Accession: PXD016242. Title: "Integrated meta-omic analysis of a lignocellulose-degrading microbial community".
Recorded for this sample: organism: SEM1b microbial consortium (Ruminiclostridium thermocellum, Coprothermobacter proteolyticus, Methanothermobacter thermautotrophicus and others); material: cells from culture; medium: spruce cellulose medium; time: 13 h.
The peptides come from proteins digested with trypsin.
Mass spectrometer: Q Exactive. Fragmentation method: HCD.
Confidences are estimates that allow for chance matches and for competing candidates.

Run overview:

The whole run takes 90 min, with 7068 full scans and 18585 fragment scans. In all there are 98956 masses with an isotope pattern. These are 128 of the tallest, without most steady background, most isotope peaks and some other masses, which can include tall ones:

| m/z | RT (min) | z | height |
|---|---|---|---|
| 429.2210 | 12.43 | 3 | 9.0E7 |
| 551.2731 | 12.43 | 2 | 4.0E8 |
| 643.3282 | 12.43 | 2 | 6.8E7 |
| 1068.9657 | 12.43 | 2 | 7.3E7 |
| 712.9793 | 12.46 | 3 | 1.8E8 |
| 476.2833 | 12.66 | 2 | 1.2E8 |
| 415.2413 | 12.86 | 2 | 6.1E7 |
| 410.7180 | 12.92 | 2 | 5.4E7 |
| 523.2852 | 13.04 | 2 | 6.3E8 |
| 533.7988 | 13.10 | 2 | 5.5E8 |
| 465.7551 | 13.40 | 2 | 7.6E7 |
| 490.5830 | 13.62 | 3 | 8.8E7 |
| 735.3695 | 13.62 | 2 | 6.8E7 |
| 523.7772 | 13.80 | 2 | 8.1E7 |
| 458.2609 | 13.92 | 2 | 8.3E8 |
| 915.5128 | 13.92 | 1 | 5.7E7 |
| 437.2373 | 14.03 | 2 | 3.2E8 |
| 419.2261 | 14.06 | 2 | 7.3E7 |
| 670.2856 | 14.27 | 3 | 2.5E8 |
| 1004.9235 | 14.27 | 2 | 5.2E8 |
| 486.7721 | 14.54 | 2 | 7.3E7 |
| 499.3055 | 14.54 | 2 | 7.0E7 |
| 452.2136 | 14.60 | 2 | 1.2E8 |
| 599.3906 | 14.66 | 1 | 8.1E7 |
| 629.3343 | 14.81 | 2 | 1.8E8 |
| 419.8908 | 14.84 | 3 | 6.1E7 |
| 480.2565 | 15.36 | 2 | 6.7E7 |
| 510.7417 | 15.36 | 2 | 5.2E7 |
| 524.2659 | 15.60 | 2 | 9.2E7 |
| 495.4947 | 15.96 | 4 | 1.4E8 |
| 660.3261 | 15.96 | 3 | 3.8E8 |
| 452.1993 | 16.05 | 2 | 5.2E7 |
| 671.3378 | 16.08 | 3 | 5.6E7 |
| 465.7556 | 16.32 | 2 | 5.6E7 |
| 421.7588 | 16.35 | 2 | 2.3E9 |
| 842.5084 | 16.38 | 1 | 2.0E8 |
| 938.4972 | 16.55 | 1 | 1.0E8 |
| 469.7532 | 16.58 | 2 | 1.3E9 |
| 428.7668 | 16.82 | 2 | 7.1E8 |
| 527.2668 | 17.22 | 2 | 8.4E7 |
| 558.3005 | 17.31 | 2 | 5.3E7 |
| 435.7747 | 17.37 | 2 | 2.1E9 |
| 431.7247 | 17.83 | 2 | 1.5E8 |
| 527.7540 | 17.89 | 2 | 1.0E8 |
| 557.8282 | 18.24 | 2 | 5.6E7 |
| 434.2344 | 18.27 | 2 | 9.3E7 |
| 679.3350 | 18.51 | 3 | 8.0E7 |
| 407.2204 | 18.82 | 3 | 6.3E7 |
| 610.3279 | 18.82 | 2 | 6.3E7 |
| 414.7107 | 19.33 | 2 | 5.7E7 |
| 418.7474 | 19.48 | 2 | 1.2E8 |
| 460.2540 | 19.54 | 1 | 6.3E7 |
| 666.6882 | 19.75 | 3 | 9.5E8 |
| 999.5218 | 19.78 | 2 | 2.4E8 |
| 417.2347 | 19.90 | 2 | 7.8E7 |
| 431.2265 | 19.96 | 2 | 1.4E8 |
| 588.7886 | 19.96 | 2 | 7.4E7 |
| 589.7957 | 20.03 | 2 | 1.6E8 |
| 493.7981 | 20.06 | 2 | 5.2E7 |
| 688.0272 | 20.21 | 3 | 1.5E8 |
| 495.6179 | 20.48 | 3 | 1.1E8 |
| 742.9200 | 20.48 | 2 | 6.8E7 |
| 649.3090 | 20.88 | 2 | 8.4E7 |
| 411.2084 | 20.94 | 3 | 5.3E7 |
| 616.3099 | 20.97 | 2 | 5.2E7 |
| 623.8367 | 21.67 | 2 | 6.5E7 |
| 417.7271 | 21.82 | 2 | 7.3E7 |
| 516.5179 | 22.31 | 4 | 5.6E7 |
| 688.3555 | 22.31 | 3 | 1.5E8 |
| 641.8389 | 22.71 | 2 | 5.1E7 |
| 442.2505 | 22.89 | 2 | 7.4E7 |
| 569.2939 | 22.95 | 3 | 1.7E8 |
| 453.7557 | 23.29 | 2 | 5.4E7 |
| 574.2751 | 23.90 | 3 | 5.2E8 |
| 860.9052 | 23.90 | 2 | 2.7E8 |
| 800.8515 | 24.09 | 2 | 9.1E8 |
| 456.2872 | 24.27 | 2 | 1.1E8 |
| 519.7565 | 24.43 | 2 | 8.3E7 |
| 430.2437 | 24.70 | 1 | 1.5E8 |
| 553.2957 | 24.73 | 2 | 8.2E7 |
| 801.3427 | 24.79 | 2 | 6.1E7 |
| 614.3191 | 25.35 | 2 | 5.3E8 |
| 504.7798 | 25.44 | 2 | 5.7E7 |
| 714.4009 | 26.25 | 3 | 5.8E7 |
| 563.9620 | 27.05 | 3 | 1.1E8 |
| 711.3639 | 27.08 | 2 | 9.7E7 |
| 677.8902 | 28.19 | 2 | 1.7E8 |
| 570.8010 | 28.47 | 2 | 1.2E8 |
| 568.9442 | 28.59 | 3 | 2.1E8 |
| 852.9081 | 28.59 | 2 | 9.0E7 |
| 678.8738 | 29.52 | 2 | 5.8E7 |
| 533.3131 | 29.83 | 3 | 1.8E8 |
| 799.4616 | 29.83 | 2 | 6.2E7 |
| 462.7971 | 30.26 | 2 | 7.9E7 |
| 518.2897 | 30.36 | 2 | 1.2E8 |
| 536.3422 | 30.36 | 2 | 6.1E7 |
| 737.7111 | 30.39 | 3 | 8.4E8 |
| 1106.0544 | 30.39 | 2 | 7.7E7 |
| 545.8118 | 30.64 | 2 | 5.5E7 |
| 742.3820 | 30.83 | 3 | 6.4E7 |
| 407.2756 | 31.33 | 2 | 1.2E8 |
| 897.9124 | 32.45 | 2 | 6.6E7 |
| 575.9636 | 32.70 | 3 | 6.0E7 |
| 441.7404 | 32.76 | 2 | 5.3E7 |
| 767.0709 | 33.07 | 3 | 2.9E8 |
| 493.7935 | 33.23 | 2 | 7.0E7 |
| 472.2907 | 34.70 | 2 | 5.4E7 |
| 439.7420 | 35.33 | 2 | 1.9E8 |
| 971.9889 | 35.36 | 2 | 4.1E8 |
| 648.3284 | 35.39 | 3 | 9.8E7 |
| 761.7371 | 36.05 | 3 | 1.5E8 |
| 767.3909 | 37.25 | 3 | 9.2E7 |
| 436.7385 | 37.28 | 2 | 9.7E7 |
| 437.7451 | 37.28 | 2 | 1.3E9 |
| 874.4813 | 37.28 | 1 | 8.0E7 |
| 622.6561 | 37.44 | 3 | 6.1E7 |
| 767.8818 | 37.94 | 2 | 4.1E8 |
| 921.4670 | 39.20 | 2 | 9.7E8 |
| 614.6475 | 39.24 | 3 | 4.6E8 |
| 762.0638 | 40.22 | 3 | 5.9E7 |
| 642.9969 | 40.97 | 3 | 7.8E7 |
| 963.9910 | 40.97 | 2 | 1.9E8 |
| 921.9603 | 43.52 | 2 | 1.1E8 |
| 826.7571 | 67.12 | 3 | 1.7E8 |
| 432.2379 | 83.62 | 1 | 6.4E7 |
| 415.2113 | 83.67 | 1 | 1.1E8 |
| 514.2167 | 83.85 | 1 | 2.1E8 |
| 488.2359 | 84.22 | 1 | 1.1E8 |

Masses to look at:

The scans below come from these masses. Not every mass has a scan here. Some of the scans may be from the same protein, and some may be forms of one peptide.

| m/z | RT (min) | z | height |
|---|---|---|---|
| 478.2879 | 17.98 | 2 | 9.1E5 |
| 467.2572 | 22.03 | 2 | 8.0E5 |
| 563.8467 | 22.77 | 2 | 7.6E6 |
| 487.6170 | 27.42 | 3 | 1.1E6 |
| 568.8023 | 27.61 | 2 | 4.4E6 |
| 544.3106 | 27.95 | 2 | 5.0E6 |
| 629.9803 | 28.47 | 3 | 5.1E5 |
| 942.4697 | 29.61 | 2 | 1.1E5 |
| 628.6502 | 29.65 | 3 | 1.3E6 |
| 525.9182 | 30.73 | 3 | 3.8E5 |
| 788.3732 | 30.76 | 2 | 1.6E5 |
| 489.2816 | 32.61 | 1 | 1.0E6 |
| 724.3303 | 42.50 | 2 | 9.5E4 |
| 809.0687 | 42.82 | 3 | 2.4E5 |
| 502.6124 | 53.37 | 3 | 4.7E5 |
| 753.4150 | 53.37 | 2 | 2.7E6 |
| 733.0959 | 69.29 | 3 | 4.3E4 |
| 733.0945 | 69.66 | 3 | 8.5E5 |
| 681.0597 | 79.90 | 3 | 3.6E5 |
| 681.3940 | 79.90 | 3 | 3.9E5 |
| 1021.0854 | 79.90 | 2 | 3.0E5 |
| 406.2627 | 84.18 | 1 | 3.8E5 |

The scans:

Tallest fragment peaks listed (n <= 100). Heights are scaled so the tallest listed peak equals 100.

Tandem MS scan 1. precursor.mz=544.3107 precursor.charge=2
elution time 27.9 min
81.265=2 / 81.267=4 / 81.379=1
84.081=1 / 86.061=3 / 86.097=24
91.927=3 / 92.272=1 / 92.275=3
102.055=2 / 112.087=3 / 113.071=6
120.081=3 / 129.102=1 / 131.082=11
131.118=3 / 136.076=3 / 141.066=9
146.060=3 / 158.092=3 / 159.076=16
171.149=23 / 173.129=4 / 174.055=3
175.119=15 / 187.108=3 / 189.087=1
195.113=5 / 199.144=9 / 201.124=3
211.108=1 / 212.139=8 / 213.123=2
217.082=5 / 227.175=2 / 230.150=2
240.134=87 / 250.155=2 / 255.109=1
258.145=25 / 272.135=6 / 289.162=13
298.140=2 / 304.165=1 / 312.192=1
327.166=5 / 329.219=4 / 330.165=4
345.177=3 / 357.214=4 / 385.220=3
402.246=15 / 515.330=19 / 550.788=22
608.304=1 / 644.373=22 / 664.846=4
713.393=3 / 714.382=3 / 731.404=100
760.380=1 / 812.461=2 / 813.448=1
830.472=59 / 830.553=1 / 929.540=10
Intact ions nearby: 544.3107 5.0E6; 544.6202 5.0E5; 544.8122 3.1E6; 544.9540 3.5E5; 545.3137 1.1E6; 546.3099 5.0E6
Marked peaks: 86.097 (L/I immonium) | 102.055 (E immonium) | 112.087 (R-NH3 immonium) | 131.082 (a(2)+) | 141.066 (b(2)-H2O+) | 158.092 (y(1)-NH3+) | 159.076 (b(2)+) | 171.149 (internal-VV-CO) | 173.129 (internal-TV-CO) | 175.119 (y(1)+) | 187.108 (internal-VS) | 189.087 (internal-SE-CO) | 199.144 (internal-VV) | 201.124 (internal-TV) | 217.082 (internal-SE) | 227.175 (internal-LL) | 230.150 (a(3)+) | 240.134 (b(3)-H2O+) | 258.145 (b(3)+) | 272.135 (y(2)-NH3+) | 289.162 (y(2)+) | 329.219 (a(4)+) | 330.165 (internal-SEL) | 357.214 (b(4)+) | 385.220 (y(3)-NH3+) | 402.246 (y(3)+) | 515.330 (y(4)+) | 644.373 (y(5)+) | 713.393 (y(6)-H2O+) | 714.382 (y(6)-NH3+) | 731.404 (y(6)+) | 812.461 (y(7)-H2O+) | 813.448 (y(7)-NH3+) | 830.472 (y(7)+) | 929.540 (y(8)+)
Candidates, best first:
1. GTVVSELLNR (0.99)
Protein: Guanylate kinase (gmk, B5Y9P6, Coprothermobacter proteolyticus)

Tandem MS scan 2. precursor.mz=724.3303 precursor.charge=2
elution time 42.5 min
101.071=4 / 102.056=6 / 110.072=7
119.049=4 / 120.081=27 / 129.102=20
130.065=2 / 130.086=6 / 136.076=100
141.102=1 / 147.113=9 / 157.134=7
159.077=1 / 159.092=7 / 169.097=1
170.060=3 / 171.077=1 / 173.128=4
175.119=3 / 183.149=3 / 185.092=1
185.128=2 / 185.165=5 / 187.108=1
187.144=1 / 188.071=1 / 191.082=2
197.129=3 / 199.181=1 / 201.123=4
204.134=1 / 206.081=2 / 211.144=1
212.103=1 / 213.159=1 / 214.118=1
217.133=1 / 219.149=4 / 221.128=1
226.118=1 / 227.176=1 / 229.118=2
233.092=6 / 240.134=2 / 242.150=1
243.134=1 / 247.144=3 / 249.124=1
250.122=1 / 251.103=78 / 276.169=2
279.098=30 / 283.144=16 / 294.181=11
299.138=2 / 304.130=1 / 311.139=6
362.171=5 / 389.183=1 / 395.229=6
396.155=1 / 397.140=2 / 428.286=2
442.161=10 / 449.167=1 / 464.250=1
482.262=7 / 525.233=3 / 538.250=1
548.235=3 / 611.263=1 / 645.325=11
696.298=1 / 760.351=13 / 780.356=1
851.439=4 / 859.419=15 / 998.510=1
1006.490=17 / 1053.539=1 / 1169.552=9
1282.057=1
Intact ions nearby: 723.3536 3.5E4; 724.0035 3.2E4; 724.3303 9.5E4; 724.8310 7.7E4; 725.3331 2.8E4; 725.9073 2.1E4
Marked peaks: 120.081 (F immonium) | 129.102 (y(1)-H2O+) | 130.086 (y(1)-NH3+) | 136.076 (Y immonium) | 147.113 (y(1)+) | 219.149 (internal-FV-CO) | 221.128 (internal-TF-CO) | 247.144 (internal-FV) | 249.124 (internal-TF) | 251.103 (a(2)+) | 276.169 (y(2)-H2O+) | 279.098 (b(2)+) | 283.144 (internal-YF-CO) | 294.181 (y(2)+) | 311.139 (internal-YF) | 362.171 (internal-FVD) | 395.229 (y(3)+) | 442.161 (b(3)+) | 464.250 (y(4)-H2O+) | 482.262 (y(4)+) | 525.233 (internal-YFVD) | 645.325 (y(5)+) | 760.351 (y(6)+) | 859.419 (y(7)+) | 1006.490 (y(8)+) | 1169.552 (y(9)+)
Candidates, best first:
1. DYYFVDYSTFK (0.90)
Protein: Guanylate kinase (gmk, B5Y9P6, Coprothermobacter proteolyticus)

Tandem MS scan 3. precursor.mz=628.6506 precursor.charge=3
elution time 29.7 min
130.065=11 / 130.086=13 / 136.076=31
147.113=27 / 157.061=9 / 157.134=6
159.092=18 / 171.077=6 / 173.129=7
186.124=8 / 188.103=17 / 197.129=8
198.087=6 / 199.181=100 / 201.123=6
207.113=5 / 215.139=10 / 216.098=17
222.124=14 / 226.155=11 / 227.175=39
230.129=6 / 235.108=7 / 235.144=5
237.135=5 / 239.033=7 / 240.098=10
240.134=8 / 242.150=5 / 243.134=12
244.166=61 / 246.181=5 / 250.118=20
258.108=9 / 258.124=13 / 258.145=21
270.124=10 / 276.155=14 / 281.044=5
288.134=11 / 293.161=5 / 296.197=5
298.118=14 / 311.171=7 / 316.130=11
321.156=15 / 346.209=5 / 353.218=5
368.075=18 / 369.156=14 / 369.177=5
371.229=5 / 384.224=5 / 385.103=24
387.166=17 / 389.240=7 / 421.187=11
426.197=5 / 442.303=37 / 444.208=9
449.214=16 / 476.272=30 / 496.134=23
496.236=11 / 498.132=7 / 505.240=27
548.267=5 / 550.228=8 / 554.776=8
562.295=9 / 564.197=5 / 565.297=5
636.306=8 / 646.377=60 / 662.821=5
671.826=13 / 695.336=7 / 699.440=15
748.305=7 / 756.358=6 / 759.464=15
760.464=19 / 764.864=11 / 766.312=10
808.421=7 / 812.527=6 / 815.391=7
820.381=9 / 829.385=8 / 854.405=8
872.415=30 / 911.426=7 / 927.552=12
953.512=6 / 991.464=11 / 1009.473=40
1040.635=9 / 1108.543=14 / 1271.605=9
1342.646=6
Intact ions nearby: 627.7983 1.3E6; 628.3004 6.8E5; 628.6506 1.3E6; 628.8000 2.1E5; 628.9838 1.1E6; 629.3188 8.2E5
Marked peaks: 130.086 (y(1)-NH3+) | 136.076 (Y immonium) | 147.113 (y(1)+) | 159.092 (W immonium) | 199.181 (a(2)+) | 226.155 (y(2)-H2O+) | 227.175 (b(2)+) | 244.166 (y(2)+) | 369.156 (internal-EWA-H2O) | 384.224 (y(4)-H2O+) | 387.166 (internal-EWA) | 421.187 (internal-WAY) | 496.236 (y(9)-H2O++) | 505.240 (y(9)++) | 548.267 (y(5)-NH3+) | 550.228 (internal-EWAY) | 554.776 (y(10)++) | 565.297 (y(5)+) | 636.306 (y(11)++) | 662.821 (y(12)-H2O++) | 671.826 (y(12)++) | 756.358 (y(13)-NH3++) | 764.864 (y(13)++) | 815.391 (y(7)+) | 820.381 (y(14)-H2O++) | 829.385 (y(14)++) | 854.405 (y(8)-H2O+) | 872.415 (y(8)+) | 991.464 (y(9)-H2O+) | 1009.473 (y(9)+) | 1108.543 (y(10)+) | 1271.605 (y(11)+) | 1342.646 (y(12)+)
Candidates, best first:
1. LLEWAYVHGSYYGTPK (0.99)
Protein: Guanylate kinase (gmk, B5Y9P6, Coprothermobacter proteolyticus)

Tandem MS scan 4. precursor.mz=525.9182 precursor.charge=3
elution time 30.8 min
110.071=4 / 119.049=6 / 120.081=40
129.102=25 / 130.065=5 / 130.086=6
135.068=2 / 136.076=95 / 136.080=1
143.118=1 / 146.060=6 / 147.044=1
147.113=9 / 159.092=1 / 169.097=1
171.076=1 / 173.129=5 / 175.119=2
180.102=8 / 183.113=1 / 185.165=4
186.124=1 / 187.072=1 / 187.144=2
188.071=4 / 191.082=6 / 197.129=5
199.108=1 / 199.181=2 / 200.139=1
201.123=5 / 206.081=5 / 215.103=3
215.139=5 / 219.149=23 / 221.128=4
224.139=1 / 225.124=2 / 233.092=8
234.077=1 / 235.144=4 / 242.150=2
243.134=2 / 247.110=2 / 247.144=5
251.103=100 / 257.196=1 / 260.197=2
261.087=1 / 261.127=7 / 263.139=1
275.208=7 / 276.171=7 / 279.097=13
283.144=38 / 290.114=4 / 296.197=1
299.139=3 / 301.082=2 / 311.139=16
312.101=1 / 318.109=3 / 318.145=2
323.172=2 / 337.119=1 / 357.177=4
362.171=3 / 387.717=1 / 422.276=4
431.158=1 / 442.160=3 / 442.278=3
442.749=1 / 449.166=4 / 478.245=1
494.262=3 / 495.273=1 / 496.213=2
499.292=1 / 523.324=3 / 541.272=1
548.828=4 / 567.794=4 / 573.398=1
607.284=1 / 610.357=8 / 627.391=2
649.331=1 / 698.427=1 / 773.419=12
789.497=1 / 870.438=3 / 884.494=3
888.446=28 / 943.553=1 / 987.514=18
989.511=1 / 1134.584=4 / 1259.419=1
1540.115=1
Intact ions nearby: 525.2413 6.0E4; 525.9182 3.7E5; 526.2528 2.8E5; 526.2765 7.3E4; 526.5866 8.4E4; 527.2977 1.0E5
Compared with scan 2, this peptide measures about 128.09 Da heavier. Shared peaks include scan 2's b(2)+, b(3)+ and y(1)+. Shifted by that mass: scan 2's y(2)+ to 422.276 (y(3)+ here), y(3)+ to 523.324 (y(4)+ here), y(4)+ to 610.357 (y(5)+ here), y(5)+ to 773.419 (y(6)+ here), y(6)+ to 888.446 (y(7)+ here).
Marked peaks: 120.081 (F immonium) | 129.102 (y(1)-H2O+) | 130.086 (y(1)-NH3+) | 136.076 (Y immonium) | 147.113 (y(1)+) | 215.103 (internal-VD) | 219.149 (internal-FV-CO) | 247.144 (internal-FV) | 251.103 (a(2)+) | 257.196 (y(2)-H2O+) | 261.087 (b(2)-H2O+) | 275.208 (y(2)+) | 276.171 (internal-FK) | 279.097 (b(2)+) | 283.144 (internal-YF-CO) | 311.139 (internal-YF) | 362.171 (internal-FVD) | 422.276 (y(3)+) | 442.160 (b(3)+) | 494.262 (y(8)++) | 523.324 (y(4)+) | 567.794 (y(9)++) | 610.357 (y(5)+) | 649.331 (y(10)++) | 773.419 (y(6)+) | 870.438 (y(7)-H2O+) | 888.446 (y(7)+) | 987.514 (y(8)+) | 1134.584 (y(9)+)
Candidates, best first:
1. DYYFVDYSTFKK (0.99)
Protein: Guanylate kinase (gmk, B5Y9P6, Coprothermobacter proteolyticus)

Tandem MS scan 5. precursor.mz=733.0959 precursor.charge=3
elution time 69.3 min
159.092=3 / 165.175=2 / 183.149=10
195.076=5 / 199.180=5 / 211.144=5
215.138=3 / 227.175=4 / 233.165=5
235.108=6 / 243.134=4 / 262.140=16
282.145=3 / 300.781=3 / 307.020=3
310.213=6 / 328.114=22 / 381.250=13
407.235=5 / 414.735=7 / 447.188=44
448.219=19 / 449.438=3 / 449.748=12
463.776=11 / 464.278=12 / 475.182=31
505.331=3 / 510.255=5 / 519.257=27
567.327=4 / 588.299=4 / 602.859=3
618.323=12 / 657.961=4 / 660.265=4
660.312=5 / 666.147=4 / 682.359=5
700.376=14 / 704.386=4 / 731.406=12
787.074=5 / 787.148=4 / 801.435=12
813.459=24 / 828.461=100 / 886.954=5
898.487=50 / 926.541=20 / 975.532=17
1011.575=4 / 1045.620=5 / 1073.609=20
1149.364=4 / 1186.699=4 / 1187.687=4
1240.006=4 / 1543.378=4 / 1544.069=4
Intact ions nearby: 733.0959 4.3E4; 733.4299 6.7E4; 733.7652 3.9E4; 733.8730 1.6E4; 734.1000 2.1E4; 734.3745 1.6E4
Marked peaks: 282.145 (internal-PPS) | 407.235 (b(7)++) | 449.748 (y(8)++) | 463.776 (b(8)++) | 464.278 (b(8)++ iso1) | 510.255 (internal-PPSLD) | 682.359 (b(6)-H2O+) | 700.376 (b(6)+) | 704.386 (y(6)+) | 801.435 (y(7)+) | 813.459 (b(7)+) | 898.487 (y(8)+) | 926.541 (b(8)+) | 1011.575 (y(9)+) | 1045.620 (a(9)+) | 1073.609 (b(9)+) | 1186.699 (b(10)+)
Candidates, best first:
1. RFPDAILIFLLPPSLDELK (0.90)
Protein: Guanylate kinase (gmk, B5Y9P6, Coprothermobacter proteolyticus)

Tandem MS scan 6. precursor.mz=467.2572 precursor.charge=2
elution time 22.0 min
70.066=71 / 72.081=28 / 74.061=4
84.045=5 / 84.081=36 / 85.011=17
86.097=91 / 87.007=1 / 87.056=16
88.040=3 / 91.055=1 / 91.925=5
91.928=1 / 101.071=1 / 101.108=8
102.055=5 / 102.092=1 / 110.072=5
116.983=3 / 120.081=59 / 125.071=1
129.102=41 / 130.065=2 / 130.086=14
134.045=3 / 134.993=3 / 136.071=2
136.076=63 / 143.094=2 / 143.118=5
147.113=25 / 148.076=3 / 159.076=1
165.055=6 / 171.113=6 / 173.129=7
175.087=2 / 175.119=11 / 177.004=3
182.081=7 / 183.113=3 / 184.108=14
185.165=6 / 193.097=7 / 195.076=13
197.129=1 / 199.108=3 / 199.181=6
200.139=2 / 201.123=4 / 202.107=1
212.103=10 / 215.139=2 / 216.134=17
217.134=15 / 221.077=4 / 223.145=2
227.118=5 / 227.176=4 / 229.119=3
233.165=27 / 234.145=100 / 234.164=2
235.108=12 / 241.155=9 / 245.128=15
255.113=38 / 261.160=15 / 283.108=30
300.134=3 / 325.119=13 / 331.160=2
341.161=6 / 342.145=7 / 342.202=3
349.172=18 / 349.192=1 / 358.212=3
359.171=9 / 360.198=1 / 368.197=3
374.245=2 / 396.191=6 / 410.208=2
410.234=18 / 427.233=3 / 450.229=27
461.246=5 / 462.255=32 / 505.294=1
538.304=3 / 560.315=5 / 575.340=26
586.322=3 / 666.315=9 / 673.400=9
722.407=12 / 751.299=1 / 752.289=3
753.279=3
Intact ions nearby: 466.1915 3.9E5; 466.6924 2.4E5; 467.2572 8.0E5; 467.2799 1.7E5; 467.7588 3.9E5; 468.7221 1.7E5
Marked peaks: 70.066 (P immonium) | 84.081 (K-NH3 immonium) | 86.097 (L/I immonium) | 87.056 (a(1)+) | 88.040 (D immonium) | 101.108 (K immonium) | 120.081 (F immonium) | 129.102 (y(1)-H2O+) | 130.086 (y(1)-NH3+) | 147.113 (y(1)+) | 184.108 (a(2)+) | 195.076 (b(2)-NH3+) | 199.181 (internal-IL-CO) | 201.123 (internal-LD-CO) | 212.103 (b(2)+) | 216.134 (y(2)-H2O+) | 217.134 (internal-PF-CO) | 227.176 (internal-IL) | 229.119 (internal-LD) | 233.165 (internal-FI-CO) | 234.145 (y(2)+) | 245.128 (internal-PF) | 261.160 (internal-FI) | 331.160 (y(3)-H2O+) | 341.161 (b(3)-H2O+) | 342.145 (b(3)-NH3+) | 342.202 (internal-ILD) | 349.172 (y(3)+) | 358.212 (internal-PFI) | 359.171 (b(3)+) | 374.245 (internal-FIL) | 410.234 (y(7)++) | 462.255 (y(4)+) | 575.340 (y(5)+) | 586.322 (internal-PFILD) | 722.407 (y(6)+)
Candidates, best first:
1. NPFILDSK (0.99)
Protein: Pyruvate:ferredoxin oxidoreductase (nifJ1, L7VLU8, Thermoclostridium stercorarium)

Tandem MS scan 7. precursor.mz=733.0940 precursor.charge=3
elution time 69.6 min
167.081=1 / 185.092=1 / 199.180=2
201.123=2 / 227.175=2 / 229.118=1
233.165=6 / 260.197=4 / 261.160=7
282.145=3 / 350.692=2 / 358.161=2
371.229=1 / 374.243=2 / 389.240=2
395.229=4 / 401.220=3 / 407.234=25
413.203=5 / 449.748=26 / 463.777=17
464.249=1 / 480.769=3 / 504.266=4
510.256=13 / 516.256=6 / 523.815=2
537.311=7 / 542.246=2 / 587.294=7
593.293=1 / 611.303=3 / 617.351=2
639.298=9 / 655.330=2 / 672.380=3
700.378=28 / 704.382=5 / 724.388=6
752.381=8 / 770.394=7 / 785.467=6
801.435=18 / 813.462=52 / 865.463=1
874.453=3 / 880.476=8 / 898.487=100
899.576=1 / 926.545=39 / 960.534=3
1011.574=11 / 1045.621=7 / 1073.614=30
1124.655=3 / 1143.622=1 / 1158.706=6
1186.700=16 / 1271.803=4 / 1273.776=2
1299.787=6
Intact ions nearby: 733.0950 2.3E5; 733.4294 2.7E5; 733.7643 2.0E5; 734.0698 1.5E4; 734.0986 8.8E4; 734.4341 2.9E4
The same precursor as scan 5 and at about the same time. The peaks in common include that scan's b(8)++, b(9)+, b(10)+, y(6)+, y(7)+, y(8)+, y(8)++ and y(9)+.
Marked peaks: 167.081 (internal-PS-H2O) | 185.092 (internal-PS) | 199.180 (internal-IL-CO) | 201.123 (internal-SL) | 227.175 (internal-IL) | 229.118 (internal-LD) | 233.165 (internal-IF-CO) | 260.197 (y(2)+) | 261.160 (internal-IF) | 282.145 (internal-PPS) | 350.692 (b(6)++) | 358.161 (internal-LDE) | 371.229 (y(3)-H2O+) | 374.243 (internal-LIF) | 389.240 (y(3)+) | 395.229 (internal-LPPS) | 401.220 (y(7)++) | 407.234 (b(7)++) | 413.203 (internal-PSLD) | 449.748 (y(8)++) | 463.777 (b(8)++) | 504.266 (y(4)+) | 510.256 (internal-PPSLD) | 516.256 (b(4)+) | 537.311 (b(9)++) | 542.246 (internal-PSLDE) | 587.294 (b(5)+) | 617.351 (y(5)+) | 639.298 (internal-PPSLDE) | 655.330 (internal-PSLDEL) | 672.380 (a(6)+) | 700.378 (b(6)+) | 704.382 (y(6)+) | 785.467 (a(7)+) | 801.435 (y(7)+) | 813.462 (b(7)+) | 880.476 (y(8)-H2O+) | 898.487 (y(8)+) | 926.545 (b(8)+) | 960.534 (b(17)-H2O++) | 1011.574 (y(9)+) | 1045.621 (a(9)+) | 1073.614 (b(9)+) | 1124.655 (y(10)+) | 1158.706 (a(10)+) | 1186.700 (b(10)+) | 1299.787 (b(11)+)
Candidates, best first:
1. RFPDAILIFLLPPSLDELK (0.99)
Protein: Guanylate kinase (gmk, B5Y9P6, Coprothermobacter proteolyticus)

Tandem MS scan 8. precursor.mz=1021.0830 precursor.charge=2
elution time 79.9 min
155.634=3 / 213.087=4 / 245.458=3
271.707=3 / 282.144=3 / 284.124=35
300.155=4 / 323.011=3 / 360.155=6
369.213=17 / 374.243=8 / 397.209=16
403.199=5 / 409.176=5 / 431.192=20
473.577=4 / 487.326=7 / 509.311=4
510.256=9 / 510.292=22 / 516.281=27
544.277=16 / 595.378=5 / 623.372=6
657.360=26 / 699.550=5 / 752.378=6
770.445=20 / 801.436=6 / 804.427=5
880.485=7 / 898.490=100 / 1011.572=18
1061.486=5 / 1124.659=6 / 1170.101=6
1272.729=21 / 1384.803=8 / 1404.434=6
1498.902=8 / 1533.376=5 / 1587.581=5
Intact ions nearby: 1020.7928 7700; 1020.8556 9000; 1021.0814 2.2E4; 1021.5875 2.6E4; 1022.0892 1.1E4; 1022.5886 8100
Against scan 7, this peptide measures about 156.11 Da lighter. The peaks in common include scan 7's y(7)+, y(8)+, y(9)+ and y(10)+. Shifted by that mass: that scan's b(4)+ to 360.155 (b(3)+ here), b(5)+ to 431.192 (b(4)+ here), b(6)+ to 544.277 (b(5)+ here), b(7)+ to 657.360 (b(6)+ here), b(8)+ to 770.445 (b(7)+ here).
Marked peaks: 213.087 (internal-PD) | 282.144 (internal-PPS) | 284.124 (internal-PDA) | 300.155 (internal-DAI) | 360.155 (b(3)+) | 374.243 (internal-LIF) | 397.209 (internal-PDAI) | 403.199 (a(4)+) | 431.192 (b(4)+) | 487.326 (internal-ILIF) | 510.256 (internal-PPSLD) | 510.292 (internal-PDAIL) | 516.281 (a(5)+) | 544.277 (b(5)+) | 623.372 (internal-PDAILI) | 657.360 (b(6)+) | 770.445 (b(7)+) | 801.436 (y(7)+) | 880.485 (y(8)-H2O+) | 898.490 (y(8)+) | 1011.572 (y(9)+) | 1124.659 (y(10)+) | 1384.803 (y(12)+)
Candidates, best first:
1. FPDAILIFLLPPSLDELK (0.99)
Protein: Guanylate kinase (gmk, B5Y9P6, Coprothermobacter proteolyticus)

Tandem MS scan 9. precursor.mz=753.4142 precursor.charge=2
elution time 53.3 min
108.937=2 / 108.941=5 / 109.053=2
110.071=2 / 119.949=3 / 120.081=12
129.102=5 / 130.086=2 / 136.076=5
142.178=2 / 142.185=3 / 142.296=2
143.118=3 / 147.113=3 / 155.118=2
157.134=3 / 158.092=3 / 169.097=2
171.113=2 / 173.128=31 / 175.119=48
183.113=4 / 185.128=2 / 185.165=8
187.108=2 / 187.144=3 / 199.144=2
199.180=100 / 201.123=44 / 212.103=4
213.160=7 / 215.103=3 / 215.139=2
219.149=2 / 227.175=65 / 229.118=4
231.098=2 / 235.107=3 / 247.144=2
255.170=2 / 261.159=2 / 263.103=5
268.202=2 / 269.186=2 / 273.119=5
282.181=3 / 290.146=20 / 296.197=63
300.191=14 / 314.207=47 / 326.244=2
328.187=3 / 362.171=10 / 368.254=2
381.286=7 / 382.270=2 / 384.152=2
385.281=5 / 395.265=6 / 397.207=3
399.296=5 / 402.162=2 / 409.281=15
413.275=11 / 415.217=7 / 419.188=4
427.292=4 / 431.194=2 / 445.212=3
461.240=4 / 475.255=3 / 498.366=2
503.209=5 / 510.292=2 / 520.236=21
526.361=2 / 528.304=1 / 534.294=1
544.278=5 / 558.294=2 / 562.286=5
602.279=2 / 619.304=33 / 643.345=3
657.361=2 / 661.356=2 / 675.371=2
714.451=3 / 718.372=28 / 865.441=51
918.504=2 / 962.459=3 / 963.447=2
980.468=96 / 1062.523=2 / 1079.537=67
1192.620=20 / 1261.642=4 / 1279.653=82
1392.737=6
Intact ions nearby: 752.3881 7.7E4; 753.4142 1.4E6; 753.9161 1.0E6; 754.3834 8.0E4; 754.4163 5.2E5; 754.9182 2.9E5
Marked peaks: 120.081 (F immonium) | 158.092 (y(1)-NH3+) | 173.128 (internal-LS-CO) | 175.119 (y(1)+) | 183.113 (internal-LS-H2O) | 185.165 (internal-LV-CO) | 187.108 (internal-VD-CO) | 199.144 (internal-VV) | 199.180 (a(2)+) | 201.123 (internal-LS) | 213.160 (internal-LV) | 215.103 (internal-VD) | 219.149 (internal-FV-CO) | 227.175 (b(2)+) | 231.098 (internal-TE) | 235.107 (internal-DF-CO) | 247.144 (internal-FV) | 263.103 (internal-DF) | 273.119 (y(2)-NH3+) | 282.181 (internal-SLV-H2O) | 290.146 (y(2)+) | 296.197 (b(3)-H2O+) | 300.191 (internal-SLV) | 314.207 (b(3)+) | 328.187 (internal-LVD) | 362.171 (internal-VDF) | 399.296 (a(4)+) | 402.162 (y(3)-NH3+) | 409.281 (b(4)-H2O+) | 413.275 (internal-LSLV) | 415.217 (internal-SLVD) | 419.188 (y(3)+) | 427.292 (b(4)+) | 461.240 (internal-VDFV) | 475.255 (internal-LVDF) | 498.366 (a(5)+) | 503.209 (y(4)-NH3+) | 520.236 (y(4)+) | 526.361 (b(5)+) | 602.279 (y(5)-NH3+) | 619.304 (y(5)+) | 718.372 (y(6)+) | 865.441 (y(7)+) | 962.459 (y(8)-H2O+) | 963.447 (y(8)-NH3+) | 980.468 (y(8)+) | 1079.537 (y(9)+) | 1192.620 (y(10)+) | 1261.642 (y(11)-H2O+) | 1279.653 (y(11)+) | 1392.737 (y(12)+)
Candidates, best first:
1. ILSLVDFVVTEDR (0.99)
Protein: Guanylate kinase (gmk, B5Y9P6, Coprothermobacter proteolyticus)

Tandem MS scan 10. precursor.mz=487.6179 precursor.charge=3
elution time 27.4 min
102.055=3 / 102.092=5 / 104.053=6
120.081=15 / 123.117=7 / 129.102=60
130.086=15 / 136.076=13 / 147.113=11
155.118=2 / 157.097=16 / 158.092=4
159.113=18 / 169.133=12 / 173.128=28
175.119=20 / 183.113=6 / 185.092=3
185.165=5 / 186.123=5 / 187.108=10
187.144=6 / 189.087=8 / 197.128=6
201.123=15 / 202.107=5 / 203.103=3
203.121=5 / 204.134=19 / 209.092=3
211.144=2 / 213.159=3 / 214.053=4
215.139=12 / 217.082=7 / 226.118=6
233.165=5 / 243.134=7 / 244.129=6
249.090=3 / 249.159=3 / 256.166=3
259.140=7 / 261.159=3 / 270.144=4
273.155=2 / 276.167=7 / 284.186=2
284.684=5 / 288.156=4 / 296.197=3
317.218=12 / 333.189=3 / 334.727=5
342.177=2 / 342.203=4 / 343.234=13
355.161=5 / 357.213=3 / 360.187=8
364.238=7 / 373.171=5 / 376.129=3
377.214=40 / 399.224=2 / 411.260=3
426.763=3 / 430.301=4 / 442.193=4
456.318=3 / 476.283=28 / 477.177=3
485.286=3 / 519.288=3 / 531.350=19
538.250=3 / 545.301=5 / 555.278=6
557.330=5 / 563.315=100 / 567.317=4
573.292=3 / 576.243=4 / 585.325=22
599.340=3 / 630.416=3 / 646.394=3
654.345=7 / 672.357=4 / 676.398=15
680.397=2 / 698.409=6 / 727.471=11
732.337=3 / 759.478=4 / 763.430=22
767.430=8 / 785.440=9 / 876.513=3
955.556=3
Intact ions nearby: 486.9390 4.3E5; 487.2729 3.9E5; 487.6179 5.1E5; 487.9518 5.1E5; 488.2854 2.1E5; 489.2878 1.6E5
Marked peaks: 102.055 (E immonium) | 158.092 (y(1)-NH3+) | 175.119 (y(1)+) | 226.118 (b(2)-H2O+) | 244.129 (b(2)+) | 259.140 (y(2)-NH3+) | 270.144 (internal-SIS-H2O) | 273.155 (y(5)-H2O++) | 276.167 (y(2)+) | 288.156 (internal-SIS) | 342.203 (internal-ELV) | 355.161 (b(3)-H2O+) | 360.187 (y(3)-NH3+) | 373.171 (b(3)+) | 377.214 (y(3)+) | 476.283 (y(4)+) | 545.301 (y(5)-H2O+) | 557.330 (a(5)+) | 563.315 (y(5)+) | 567.317 (b(5)-H2O+) | 585.325 (b(5)+) | 676.398 (y(6)+) | 680.397 (b(6)-H2O+) | 698.409 (b(6)+) | 763.430 (y(7)+) | 767.430 (b(7)-H2O+) | 785.440 (b(7)+) | 876.513 (y(8)+)
Candidates, best first:
1. DKELVLSISVTTR (0.98)
Protein: Guanylate kinase (gmk, B5Y9P6, Coprothermobacter proteolyticus)

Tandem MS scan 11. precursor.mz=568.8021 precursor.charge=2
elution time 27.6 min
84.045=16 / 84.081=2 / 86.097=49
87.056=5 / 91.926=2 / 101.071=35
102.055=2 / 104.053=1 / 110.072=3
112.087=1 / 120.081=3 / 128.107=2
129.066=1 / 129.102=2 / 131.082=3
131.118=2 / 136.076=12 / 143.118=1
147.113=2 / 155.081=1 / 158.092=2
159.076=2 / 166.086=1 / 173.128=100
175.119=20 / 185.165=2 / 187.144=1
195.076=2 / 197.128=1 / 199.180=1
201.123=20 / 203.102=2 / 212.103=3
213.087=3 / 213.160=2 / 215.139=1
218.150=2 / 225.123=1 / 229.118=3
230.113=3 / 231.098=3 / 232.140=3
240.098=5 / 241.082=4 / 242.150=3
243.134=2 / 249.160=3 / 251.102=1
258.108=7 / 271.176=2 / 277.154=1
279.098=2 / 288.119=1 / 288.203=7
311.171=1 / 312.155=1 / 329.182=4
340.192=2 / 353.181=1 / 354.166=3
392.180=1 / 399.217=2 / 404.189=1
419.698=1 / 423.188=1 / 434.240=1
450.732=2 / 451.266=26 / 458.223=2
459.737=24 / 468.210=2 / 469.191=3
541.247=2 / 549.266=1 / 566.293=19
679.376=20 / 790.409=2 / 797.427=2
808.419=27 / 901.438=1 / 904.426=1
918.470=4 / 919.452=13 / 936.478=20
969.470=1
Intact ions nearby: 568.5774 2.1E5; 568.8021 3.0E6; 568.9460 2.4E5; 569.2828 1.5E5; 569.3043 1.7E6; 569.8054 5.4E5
Marked peaks: 84.045 (E-H2O immonium) | 86.097 (L/I immonium) | 101.071 (Q immonium) | 102.055 (E immonium) | 112.087 (R-NH3 immonium) | 136.076 (Y immonium) | 158.092 (y(1)-NH3+) | 173.128 (a(2)+) | 175.119 (y(1)+) | 201.123 (b(2)+) | 215.139 (internal-EL-CO) | 225.123 (internal-EL-H2O) | 229.118 (internal-LD) | 230.113 (internal-QE-CO) | 240.098 (internal-QE-H2O) | 242.150 (internal-LQ) | 243.134 (internal-EL) | 249.160 (internal-YL-CO) | 251.102 (internal-DY-CO) | 258.108 (internal-QE) | 271.176 (y(2)-NH3+) | 277.154 (internal-YL) | 279.098 (internal-DY) | 288.203 (y(2)+) | 311.171 (b(3)-H2O+) | 312.155 (b(3)-NH3+) | 329.182 (b(3)+) | 340.192 (y(5)++) | 392.180 (internal-LDY) | 434.240 (y(3)-NH3+) | 451.266 (y(3)+) | 458.223 (b(4)+) | 459.737 (y(7)-H2O++) | 549.266 (y(4)-NH3+) | 566.293 (y(4)+) | 679.376 (y(5)+) | 790.409 (y(6)-H2O+) | 808.419 (y(6)+) | 918.470 (y(7)-H2O+) | 919.452 (y(7)-NH3+) | 936.478 (y(7)+)
Candidates, best first:
1. SLQELDYLR (0.99)
Protein: Guanylate kinase (gmk, B5Y9P6, Coprothermobacter proteolyticus)

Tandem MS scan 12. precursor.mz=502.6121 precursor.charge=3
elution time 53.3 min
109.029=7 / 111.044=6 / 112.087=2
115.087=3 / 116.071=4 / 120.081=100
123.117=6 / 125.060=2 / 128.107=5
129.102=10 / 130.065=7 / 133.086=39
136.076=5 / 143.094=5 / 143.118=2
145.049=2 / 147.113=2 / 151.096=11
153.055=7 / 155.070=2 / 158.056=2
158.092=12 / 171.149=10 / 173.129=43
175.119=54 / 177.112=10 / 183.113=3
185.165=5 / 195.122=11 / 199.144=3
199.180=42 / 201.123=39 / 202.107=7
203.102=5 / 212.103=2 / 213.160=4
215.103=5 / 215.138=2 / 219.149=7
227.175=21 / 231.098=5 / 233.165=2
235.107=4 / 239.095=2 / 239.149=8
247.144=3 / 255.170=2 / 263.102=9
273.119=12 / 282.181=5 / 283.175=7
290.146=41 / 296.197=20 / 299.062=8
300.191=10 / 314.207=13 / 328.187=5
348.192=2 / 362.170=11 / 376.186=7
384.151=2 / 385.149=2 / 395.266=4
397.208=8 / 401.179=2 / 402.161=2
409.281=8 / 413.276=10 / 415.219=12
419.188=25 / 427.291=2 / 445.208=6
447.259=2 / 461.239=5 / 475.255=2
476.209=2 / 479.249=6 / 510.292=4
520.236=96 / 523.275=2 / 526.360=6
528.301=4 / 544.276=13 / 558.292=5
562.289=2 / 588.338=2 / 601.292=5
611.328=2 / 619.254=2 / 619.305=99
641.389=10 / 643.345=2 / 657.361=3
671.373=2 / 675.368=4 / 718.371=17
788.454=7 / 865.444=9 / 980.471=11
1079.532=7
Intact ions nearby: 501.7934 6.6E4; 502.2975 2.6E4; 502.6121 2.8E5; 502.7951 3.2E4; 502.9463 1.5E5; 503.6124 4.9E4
The same neutral mass as scan 9, at another charge and at about the same time. The peaks in common include scan 9's y(2)+, y(3)+, y(4)+, y(5)+, y(6)+, y(7)+, y(8)+ and y(9)+.
Marked peaks: 112.087 (R-NH3 immonium) | 120.081 (F immonium) | 158.092 (y(1)-NH3+) | 171.149 (internal-VV-CO) | 173.129 (internal-LS-CO) | 175.119 (y(1)+) | 183.113 (internal-LS-H2O) | 185.165 (internal-LV-CO) | 199.144 (internal-VV) | 199.180 (a(2)+) | 201.123 (internal-LS) | 203.102 (internal-TE-CO) | 213.160 (internal-LV) | 215.103 (internal-VD) | 219.149 (internal-FV-CO) | 227.175 (b(2)+) | 231.098 (internal-TE) | 235.107 (internal-DF-CO) | 247.144 (internal-FV) | 263.102 (internal-DF) | 273.119 (y(2)-NH3+) | 282.181 (internal-SLV-H2O) | 290.146 (y(2)+) | 296.197 (b(3)-H2O+) | 300.191 (internal-SLV) | 314.207 (b(3)+) | 328.187 (internal-LVD) | 362.170 (internal-VDF) | 401.179 (y(3)-H2O+) | 402.161 (y(3)-NH3+) | 409.281 (b(4)-H2O+) | 413.276 (internal-LSLV) | 415.219 (internal-SLVD) | 419.188 (y(3)+) | 427.291 (b(4)+) | 447.259 (internal-FVVT) | 461.239 (internal-VDFV) | 475.255 (internal-LVDF) | 520.236 (y(4)+) | 526.360 (b(5)+) | 601.292 (y(5)-H2O+) | 619.305 (y(5)+) | 641.389 (b(6)+) | 718.371 (y(6)+) | 788.454 (b(7)+) | 865.444 (y(7)+) | 980.471 (y(8)+) | 1079.532 (y(9)+)
Candidates, best first:
1. ILSLVDFVVTEDR (0.99)
Protein: Guanylate kinase (gmk, B5Y9P6, Coprothermobacter proteolyticus)

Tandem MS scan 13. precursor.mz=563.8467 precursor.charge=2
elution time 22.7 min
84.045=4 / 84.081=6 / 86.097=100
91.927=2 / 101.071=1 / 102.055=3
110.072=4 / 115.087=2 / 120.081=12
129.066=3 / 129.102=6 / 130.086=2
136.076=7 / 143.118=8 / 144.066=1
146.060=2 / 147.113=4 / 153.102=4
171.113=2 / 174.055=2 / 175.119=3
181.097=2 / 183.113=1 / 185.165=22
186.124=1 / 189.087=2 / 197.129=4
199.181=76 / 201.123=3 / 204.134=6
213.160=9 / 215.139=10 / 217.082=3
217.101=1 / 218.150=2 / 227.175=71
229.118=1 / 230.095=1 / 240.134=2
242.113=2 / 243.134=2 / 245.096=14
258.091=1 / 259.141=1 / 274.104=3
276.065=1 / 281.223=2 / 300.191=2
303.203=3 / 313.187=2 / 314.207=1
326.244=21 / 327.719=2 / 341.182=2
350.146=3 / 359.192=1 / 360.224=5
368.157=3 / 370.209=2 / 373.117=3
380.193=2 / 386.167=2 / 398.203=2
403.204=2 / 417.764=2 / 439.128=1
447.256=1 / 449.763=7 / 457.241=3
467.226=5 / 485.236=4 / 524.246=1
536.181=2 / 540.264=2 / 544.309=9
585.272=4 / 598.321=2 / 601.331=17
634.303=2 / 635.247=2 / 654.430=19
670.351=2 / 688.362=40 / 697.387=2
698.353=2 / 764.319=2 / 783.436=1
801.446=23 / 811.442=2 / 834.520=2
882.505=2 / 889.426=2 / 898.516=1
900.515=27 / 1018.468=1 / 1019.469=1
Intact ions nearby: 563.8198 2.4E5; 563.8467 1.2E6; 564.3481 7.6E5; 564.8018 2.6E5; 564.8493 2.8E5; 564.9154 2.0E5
Marked peaks: 84.081 (K-NH3 immonium) | 86.097 (L/I immonium) | 129.102 (y(1)-H2O+) | 130.086 (y(1)-NH3+) | 147.113 (y(1)+) | 183.113 (internal-IS-H2O) | 185.165 (internal-IV-CO) | 186.124 (y(2)-H2O+) | 199.181 (a(2)+) | 201.123 (internal-IS) | 204.134 (y(2)+) | 213.160 (internal-IV) | 227.175 (b(2)+) | 242.113 (internal-SGP) | 300.191 (internal-VIS) | 303.203 (y(3)+) | 326.244 (b(3)+) | 341.182 (internal-PSGV) | 360.224 (y(4)+) | 398.203 (internal-PSGVG) | 447.256 (y(5)+) | 544.309 (y(6)+) | 601.331 (y(7)+) | 670.351 (y(8)-H2O+) | 688.362 (y(8)+) | 783.436 (y(9)-H2O+) | 801.446 (y(9)+) | 882.505 (y(10)-H2O+) | 900.515 (y(10)+)
Candidates, best first:
1. LIVISGPSGVGK (0.99)
Protein: Guanylate kinase (gmk, B5Y9P6, Coprothermobacter proteolyticus)

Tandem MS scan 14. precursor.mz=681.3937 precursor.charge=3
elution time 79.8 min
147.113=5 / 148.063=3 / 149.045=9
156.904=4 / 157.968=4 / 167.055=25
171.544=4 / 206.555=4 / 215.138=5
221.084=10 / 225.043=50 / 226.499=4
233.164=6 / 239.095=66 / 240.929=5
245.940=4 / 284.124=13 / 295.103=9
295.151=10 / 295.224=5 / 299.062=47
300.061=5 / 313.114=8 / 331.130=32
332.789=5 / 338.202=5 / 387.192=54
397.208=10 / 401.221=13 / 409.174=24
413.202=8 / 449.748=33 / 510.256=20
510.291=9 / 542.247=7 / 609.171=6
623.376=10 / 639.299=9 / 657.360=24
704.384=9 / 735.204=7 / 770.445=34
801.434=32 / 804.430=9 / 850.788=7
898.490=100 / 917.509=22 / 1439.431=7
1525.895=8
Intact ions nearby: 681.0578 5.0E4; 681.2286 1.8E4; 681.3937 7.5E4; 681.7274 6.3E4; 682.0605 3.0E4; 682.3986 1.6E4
Marked peaks: 147.113 (y(1)+) | 284.124 (internal-PDA) | 397.208 (internal-PDAI) | 401.221 (y(7)++) | 413.202 (internal-PSLD) | 449.748 (y(8)++) | 510.256 (internal-PPSLD) | 510.291 (internal-PDAIL) | 542.247 (internal-PSLDE) | 623.376 (internal-PDAILI) | 639.299 (internal-PPSLDE) | 657.360 (b(6)+) | 704.384 (y(6)+) | 770.445 (b(7)+) | 801.434 (y(7)+) | 898.490 (y(8)+) | 917.509 (b(8)+)
Candidates, best first:
1. FPDAILIFLLPPSLDELK isolated at M+1 (0.90)
Protein: Guanylate kinase (gmk, B5Y9P6, Coprothermobacter proteolyticus)

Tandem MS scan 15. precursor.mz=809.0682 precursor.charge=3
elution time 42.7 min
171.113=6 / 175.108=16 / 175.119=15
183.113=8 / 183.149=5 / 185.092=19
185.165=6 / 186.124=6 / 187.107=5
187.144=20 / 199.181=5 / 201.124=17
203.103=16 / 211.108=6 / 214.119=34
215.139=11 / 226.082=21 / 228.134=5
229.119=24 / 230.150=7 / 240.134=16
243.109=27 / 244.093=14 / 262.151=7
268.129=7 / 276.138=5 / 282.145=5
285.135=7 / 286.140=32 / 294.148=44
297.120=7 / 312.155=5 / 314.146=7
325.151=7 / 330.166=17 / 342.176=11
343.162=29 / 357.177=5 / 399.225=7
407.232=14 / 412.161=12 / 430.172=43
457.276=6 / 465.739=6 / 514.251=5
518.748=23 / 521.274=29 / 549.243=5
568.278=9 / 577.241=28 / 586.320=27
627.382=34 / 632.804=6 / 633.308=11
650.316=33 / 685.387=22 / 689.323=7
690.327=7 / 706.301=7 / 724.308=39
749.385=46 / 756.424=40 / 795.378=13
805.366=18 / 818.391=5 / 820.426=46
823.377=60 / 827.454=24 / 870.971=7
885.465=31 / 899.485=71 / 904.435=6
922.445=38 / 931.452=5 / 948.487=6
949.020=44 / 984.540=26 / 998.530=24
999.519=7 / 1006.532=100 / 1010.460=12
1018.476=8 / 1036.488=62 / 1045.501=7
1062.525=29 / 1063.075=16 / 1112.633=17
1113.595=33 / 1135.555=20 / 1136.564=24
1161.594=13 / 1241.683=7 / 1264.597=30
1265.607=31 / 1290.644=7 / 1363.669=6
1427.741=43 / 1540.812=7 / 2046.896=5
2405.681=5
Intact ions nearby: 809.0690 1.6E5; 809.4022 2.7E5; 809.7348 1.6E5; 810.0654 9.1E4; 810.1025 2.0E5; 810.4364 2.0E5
Marked peaks: 230.150 (y(2)-CH4SO+) | 276.138 (y(2)-H2O+) | 294.148 (y(2)+) | 314.146 (internal-NQA) | 325.151 (internal-NVE-H2O) | 342.176 (internal-VNQ) | 343.162 (internal-NVE) | 357.177 (internal-ENI) | 407.232 (y(3)+) | 412.161 (b(3)-H2O+) | 430.172 (b(3)+) | 457.276 (y(4)-CH4SO+) | 465.739 (y(8)-H2O++) | 518.748 (b(8)++) | 521.274 (y(4)+) | 549.243 (a(4)+) | 568.278 (b(9)++) | 577.241 (b(4)+) | 586.320 (y(5)-CH4SO+) | 632.804 (b(10)++) | 650.316 (y(5)+) | 685.387 (y(6)-CH4SO+) | 706.301 (b(5)-H2O+) | 724.308 (b(5)+) | 749.385 (y(6)+) | 756.424 (y(7)-CH4SO+) | 795.378 (a(6)+) | 805.366 (b(6)-H2O+) | 820.426 (y(7)+) | 823.377 (b(6)+) | 904.435 (b(7)-H2O+) | 922.445 (b(7)+) | 931.452 (y(8)-NH3+) | 948.487 (y(8)+) | 998.530 (y(9)-CH4SO+) | 1018.476 (b(8)-H2O+) | 1036.488 (b(8)+) | 1045.501 (y(9)-NH3+) | 1062.525 (y(9)+) | 1135.555 (b(9)+) | 1136.564 (b(9)+ iso1) | 1161.594 (y(10)+) | 1264.597 (b(10)+) | 1265.607 (b(10)+ iso1) | 1290.644 (y(11)+) | 1363.669 (b(11)+)
Candidates, best first:
1. EYHFFVVNVEVNQAVENIM[Oxidation]K (0.99)
Protein: Guanylate kinase (gmk, B5Y9P6, Coprothermobacter proteolyticus)

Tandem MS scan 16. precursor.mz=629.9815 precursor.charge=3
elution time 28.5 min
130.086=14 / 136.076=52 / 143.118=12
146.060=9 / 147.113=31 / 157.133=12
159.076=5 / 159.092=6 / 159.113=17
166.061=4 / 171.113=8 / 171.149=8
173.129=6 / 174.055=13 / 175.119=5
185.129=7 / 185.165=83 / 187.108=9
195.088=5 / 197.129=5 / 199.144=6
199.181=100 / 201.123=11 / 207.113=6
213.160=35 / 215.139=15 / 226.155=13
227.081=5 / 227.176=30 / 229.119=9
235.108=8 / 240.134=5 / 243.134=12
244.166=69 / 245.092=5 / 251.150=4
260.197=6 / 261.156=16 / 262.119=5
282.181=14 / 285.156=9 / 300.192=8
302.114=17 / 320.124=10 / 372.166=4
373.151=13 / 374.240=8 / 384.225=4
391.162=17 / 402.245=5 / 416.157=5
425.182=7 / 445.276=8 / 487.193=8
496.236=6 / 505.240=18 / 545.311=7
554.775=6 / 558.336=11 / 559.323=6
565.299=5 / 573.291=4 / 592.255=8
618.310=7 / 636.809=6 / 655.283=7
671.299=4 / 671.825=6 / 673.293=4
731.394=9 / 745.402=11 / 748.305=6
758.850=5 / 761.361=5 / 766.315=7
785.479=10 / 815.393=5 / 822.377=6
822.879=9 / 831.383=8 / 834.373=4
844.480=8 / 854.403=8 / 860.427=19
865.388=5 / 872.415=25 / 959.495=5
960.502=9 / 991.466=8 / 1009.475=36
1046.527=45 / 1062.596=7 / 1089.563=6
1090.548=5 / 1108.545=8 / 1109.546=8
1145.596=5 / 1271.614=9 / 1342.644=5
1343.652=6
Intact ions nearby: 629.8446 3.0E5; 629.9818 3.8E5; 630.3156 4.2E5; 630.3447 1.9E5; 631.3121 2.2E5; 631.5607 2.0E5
Relative to scan 3, this peptide measures about 3.99 Da heavier. The peaks in common include scan 3's y(8)+, y(9)+, y(9)++, y(10)+, y(10)++, y(11)+, y(12)+ and y(12)++. Moved by the same mass, divided by the ion's charge: scan 3's y(14)++ to 831.383.
Marked peaks: 130.086 (y(1)-NH3+) | 136.076 (Y immonium) | 147.113 (y(1)+) | 159.092 (W immonium) | 199.181 (a(2)+) | 226.155 (y(2)-H2O+) | 227.176 (b(2)+) | 244.166 (y(2)+) | 373.151 (internal-EW[Trp->Kynurenin]A-H2O) | 384.225 (y(4)-H2O+) | 391.162 (internal-EW[Trp->Kynurenin]A) | 425.182 (internal-W[Trp->Kynurenin]AY) | 496.236 (y(9)-H2O++) | 505.240 (y(9)++) | 554.775 (y(10)++) | 565.299 (y(5)+) | 671.825 (y(12)++) | 815.393 (y(7)+) | 822.377 (y(14)-H2O++) | 822.879 (y(14)-H2O++ iso1) | 831.383 (y(14)++) | 854.403 (y(8)-H2O+) | 872.415 (y(8)+) | 991.466 (y(9)-H2O+) | 1009.475 (y(9)+) | 1108.545 (y(10)+) | 1109.546 (y(10)+ iso1) | 1271.614 (y(11)+) | 1342.644 (y(12)+) | 1343.652 (y(12)+ iso1)
Candidates, best first:
1. LLEW[Trp->Kynurenin]AYVHGSYYGTPK (0.90)
Protein: Guanylate kinase (gmk, B5Y9P6, Coprothermobacter proteolyticus)

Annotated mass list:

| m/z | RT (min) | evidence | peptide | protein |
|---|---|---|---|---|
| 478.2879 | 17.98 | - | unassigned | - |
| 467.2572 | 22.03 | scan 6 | NPFILDSK | nifJ1 |
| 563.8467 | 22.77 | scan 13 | LIVISGPSGVGK | gmk |
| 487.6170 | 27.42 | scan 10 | DKELVLSISVTTR | gmk |
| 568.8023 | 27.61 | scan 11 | SLQELDYLR | gmk |
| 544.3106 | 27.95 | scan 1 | GTVVSELLNR | gmk |
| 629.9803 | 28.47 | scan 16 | LLEW[Trp->Kynurenin]AYVHGSYYGTPK | gmk |
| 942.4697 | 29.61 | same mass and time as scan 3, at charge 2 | LLEWAYVHGSYYGTPK | gmk |
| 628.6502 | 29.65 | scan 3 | LLEWAYVHGSYYGTPK | gmk |
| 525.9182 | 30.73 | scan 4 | DYYFVDYSTFKK | gmk |
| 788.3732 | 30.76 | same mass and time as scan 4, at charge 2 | DYYFVDYSTFKK | gmk |
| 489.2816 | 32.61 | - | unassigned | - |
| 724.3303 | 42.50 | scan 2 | DYYFVDYSTFK | gmk |
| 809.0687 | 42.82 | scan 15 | EYHFFVVNVEVNQAVENIM[Oxidation]K | gmk |
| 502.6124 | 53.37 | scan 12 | ILSLVDFVVTEDR | gmk |
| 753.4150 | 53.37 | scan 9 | ILSLVDFVVTEDR | gmk |
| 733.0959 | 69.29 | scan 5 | RFPDAILIFLLPPSLDELK | gmk |
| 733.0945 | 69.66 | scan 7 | RFPDAILIFLLPPSLDELK | gmk |
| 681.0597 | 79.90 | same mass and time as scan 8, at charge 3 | FPDAILIFLLPPSLDELK | gmk |
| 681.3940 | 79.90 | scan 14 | FPDAILIFLLPPSLDELK isolated at M+1 | gmk |
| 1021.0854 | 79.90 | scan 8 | FPDAILIFLLPPSLDELK | gmk |
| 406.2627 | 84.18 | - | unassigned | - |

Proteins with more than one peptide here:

- Scans 1, 2, 3, 4, 5, 7, 8, 9, 10, 11, 12, 13, 14, 15 and 16: 11 peptides of Guanylate kinase (gmk, B5Y9P6, Coprothermobacter proteolyticus). These scans cover residues 5-39, 50-61, 68-83, 111-129 and 150-191 of its 221 residues.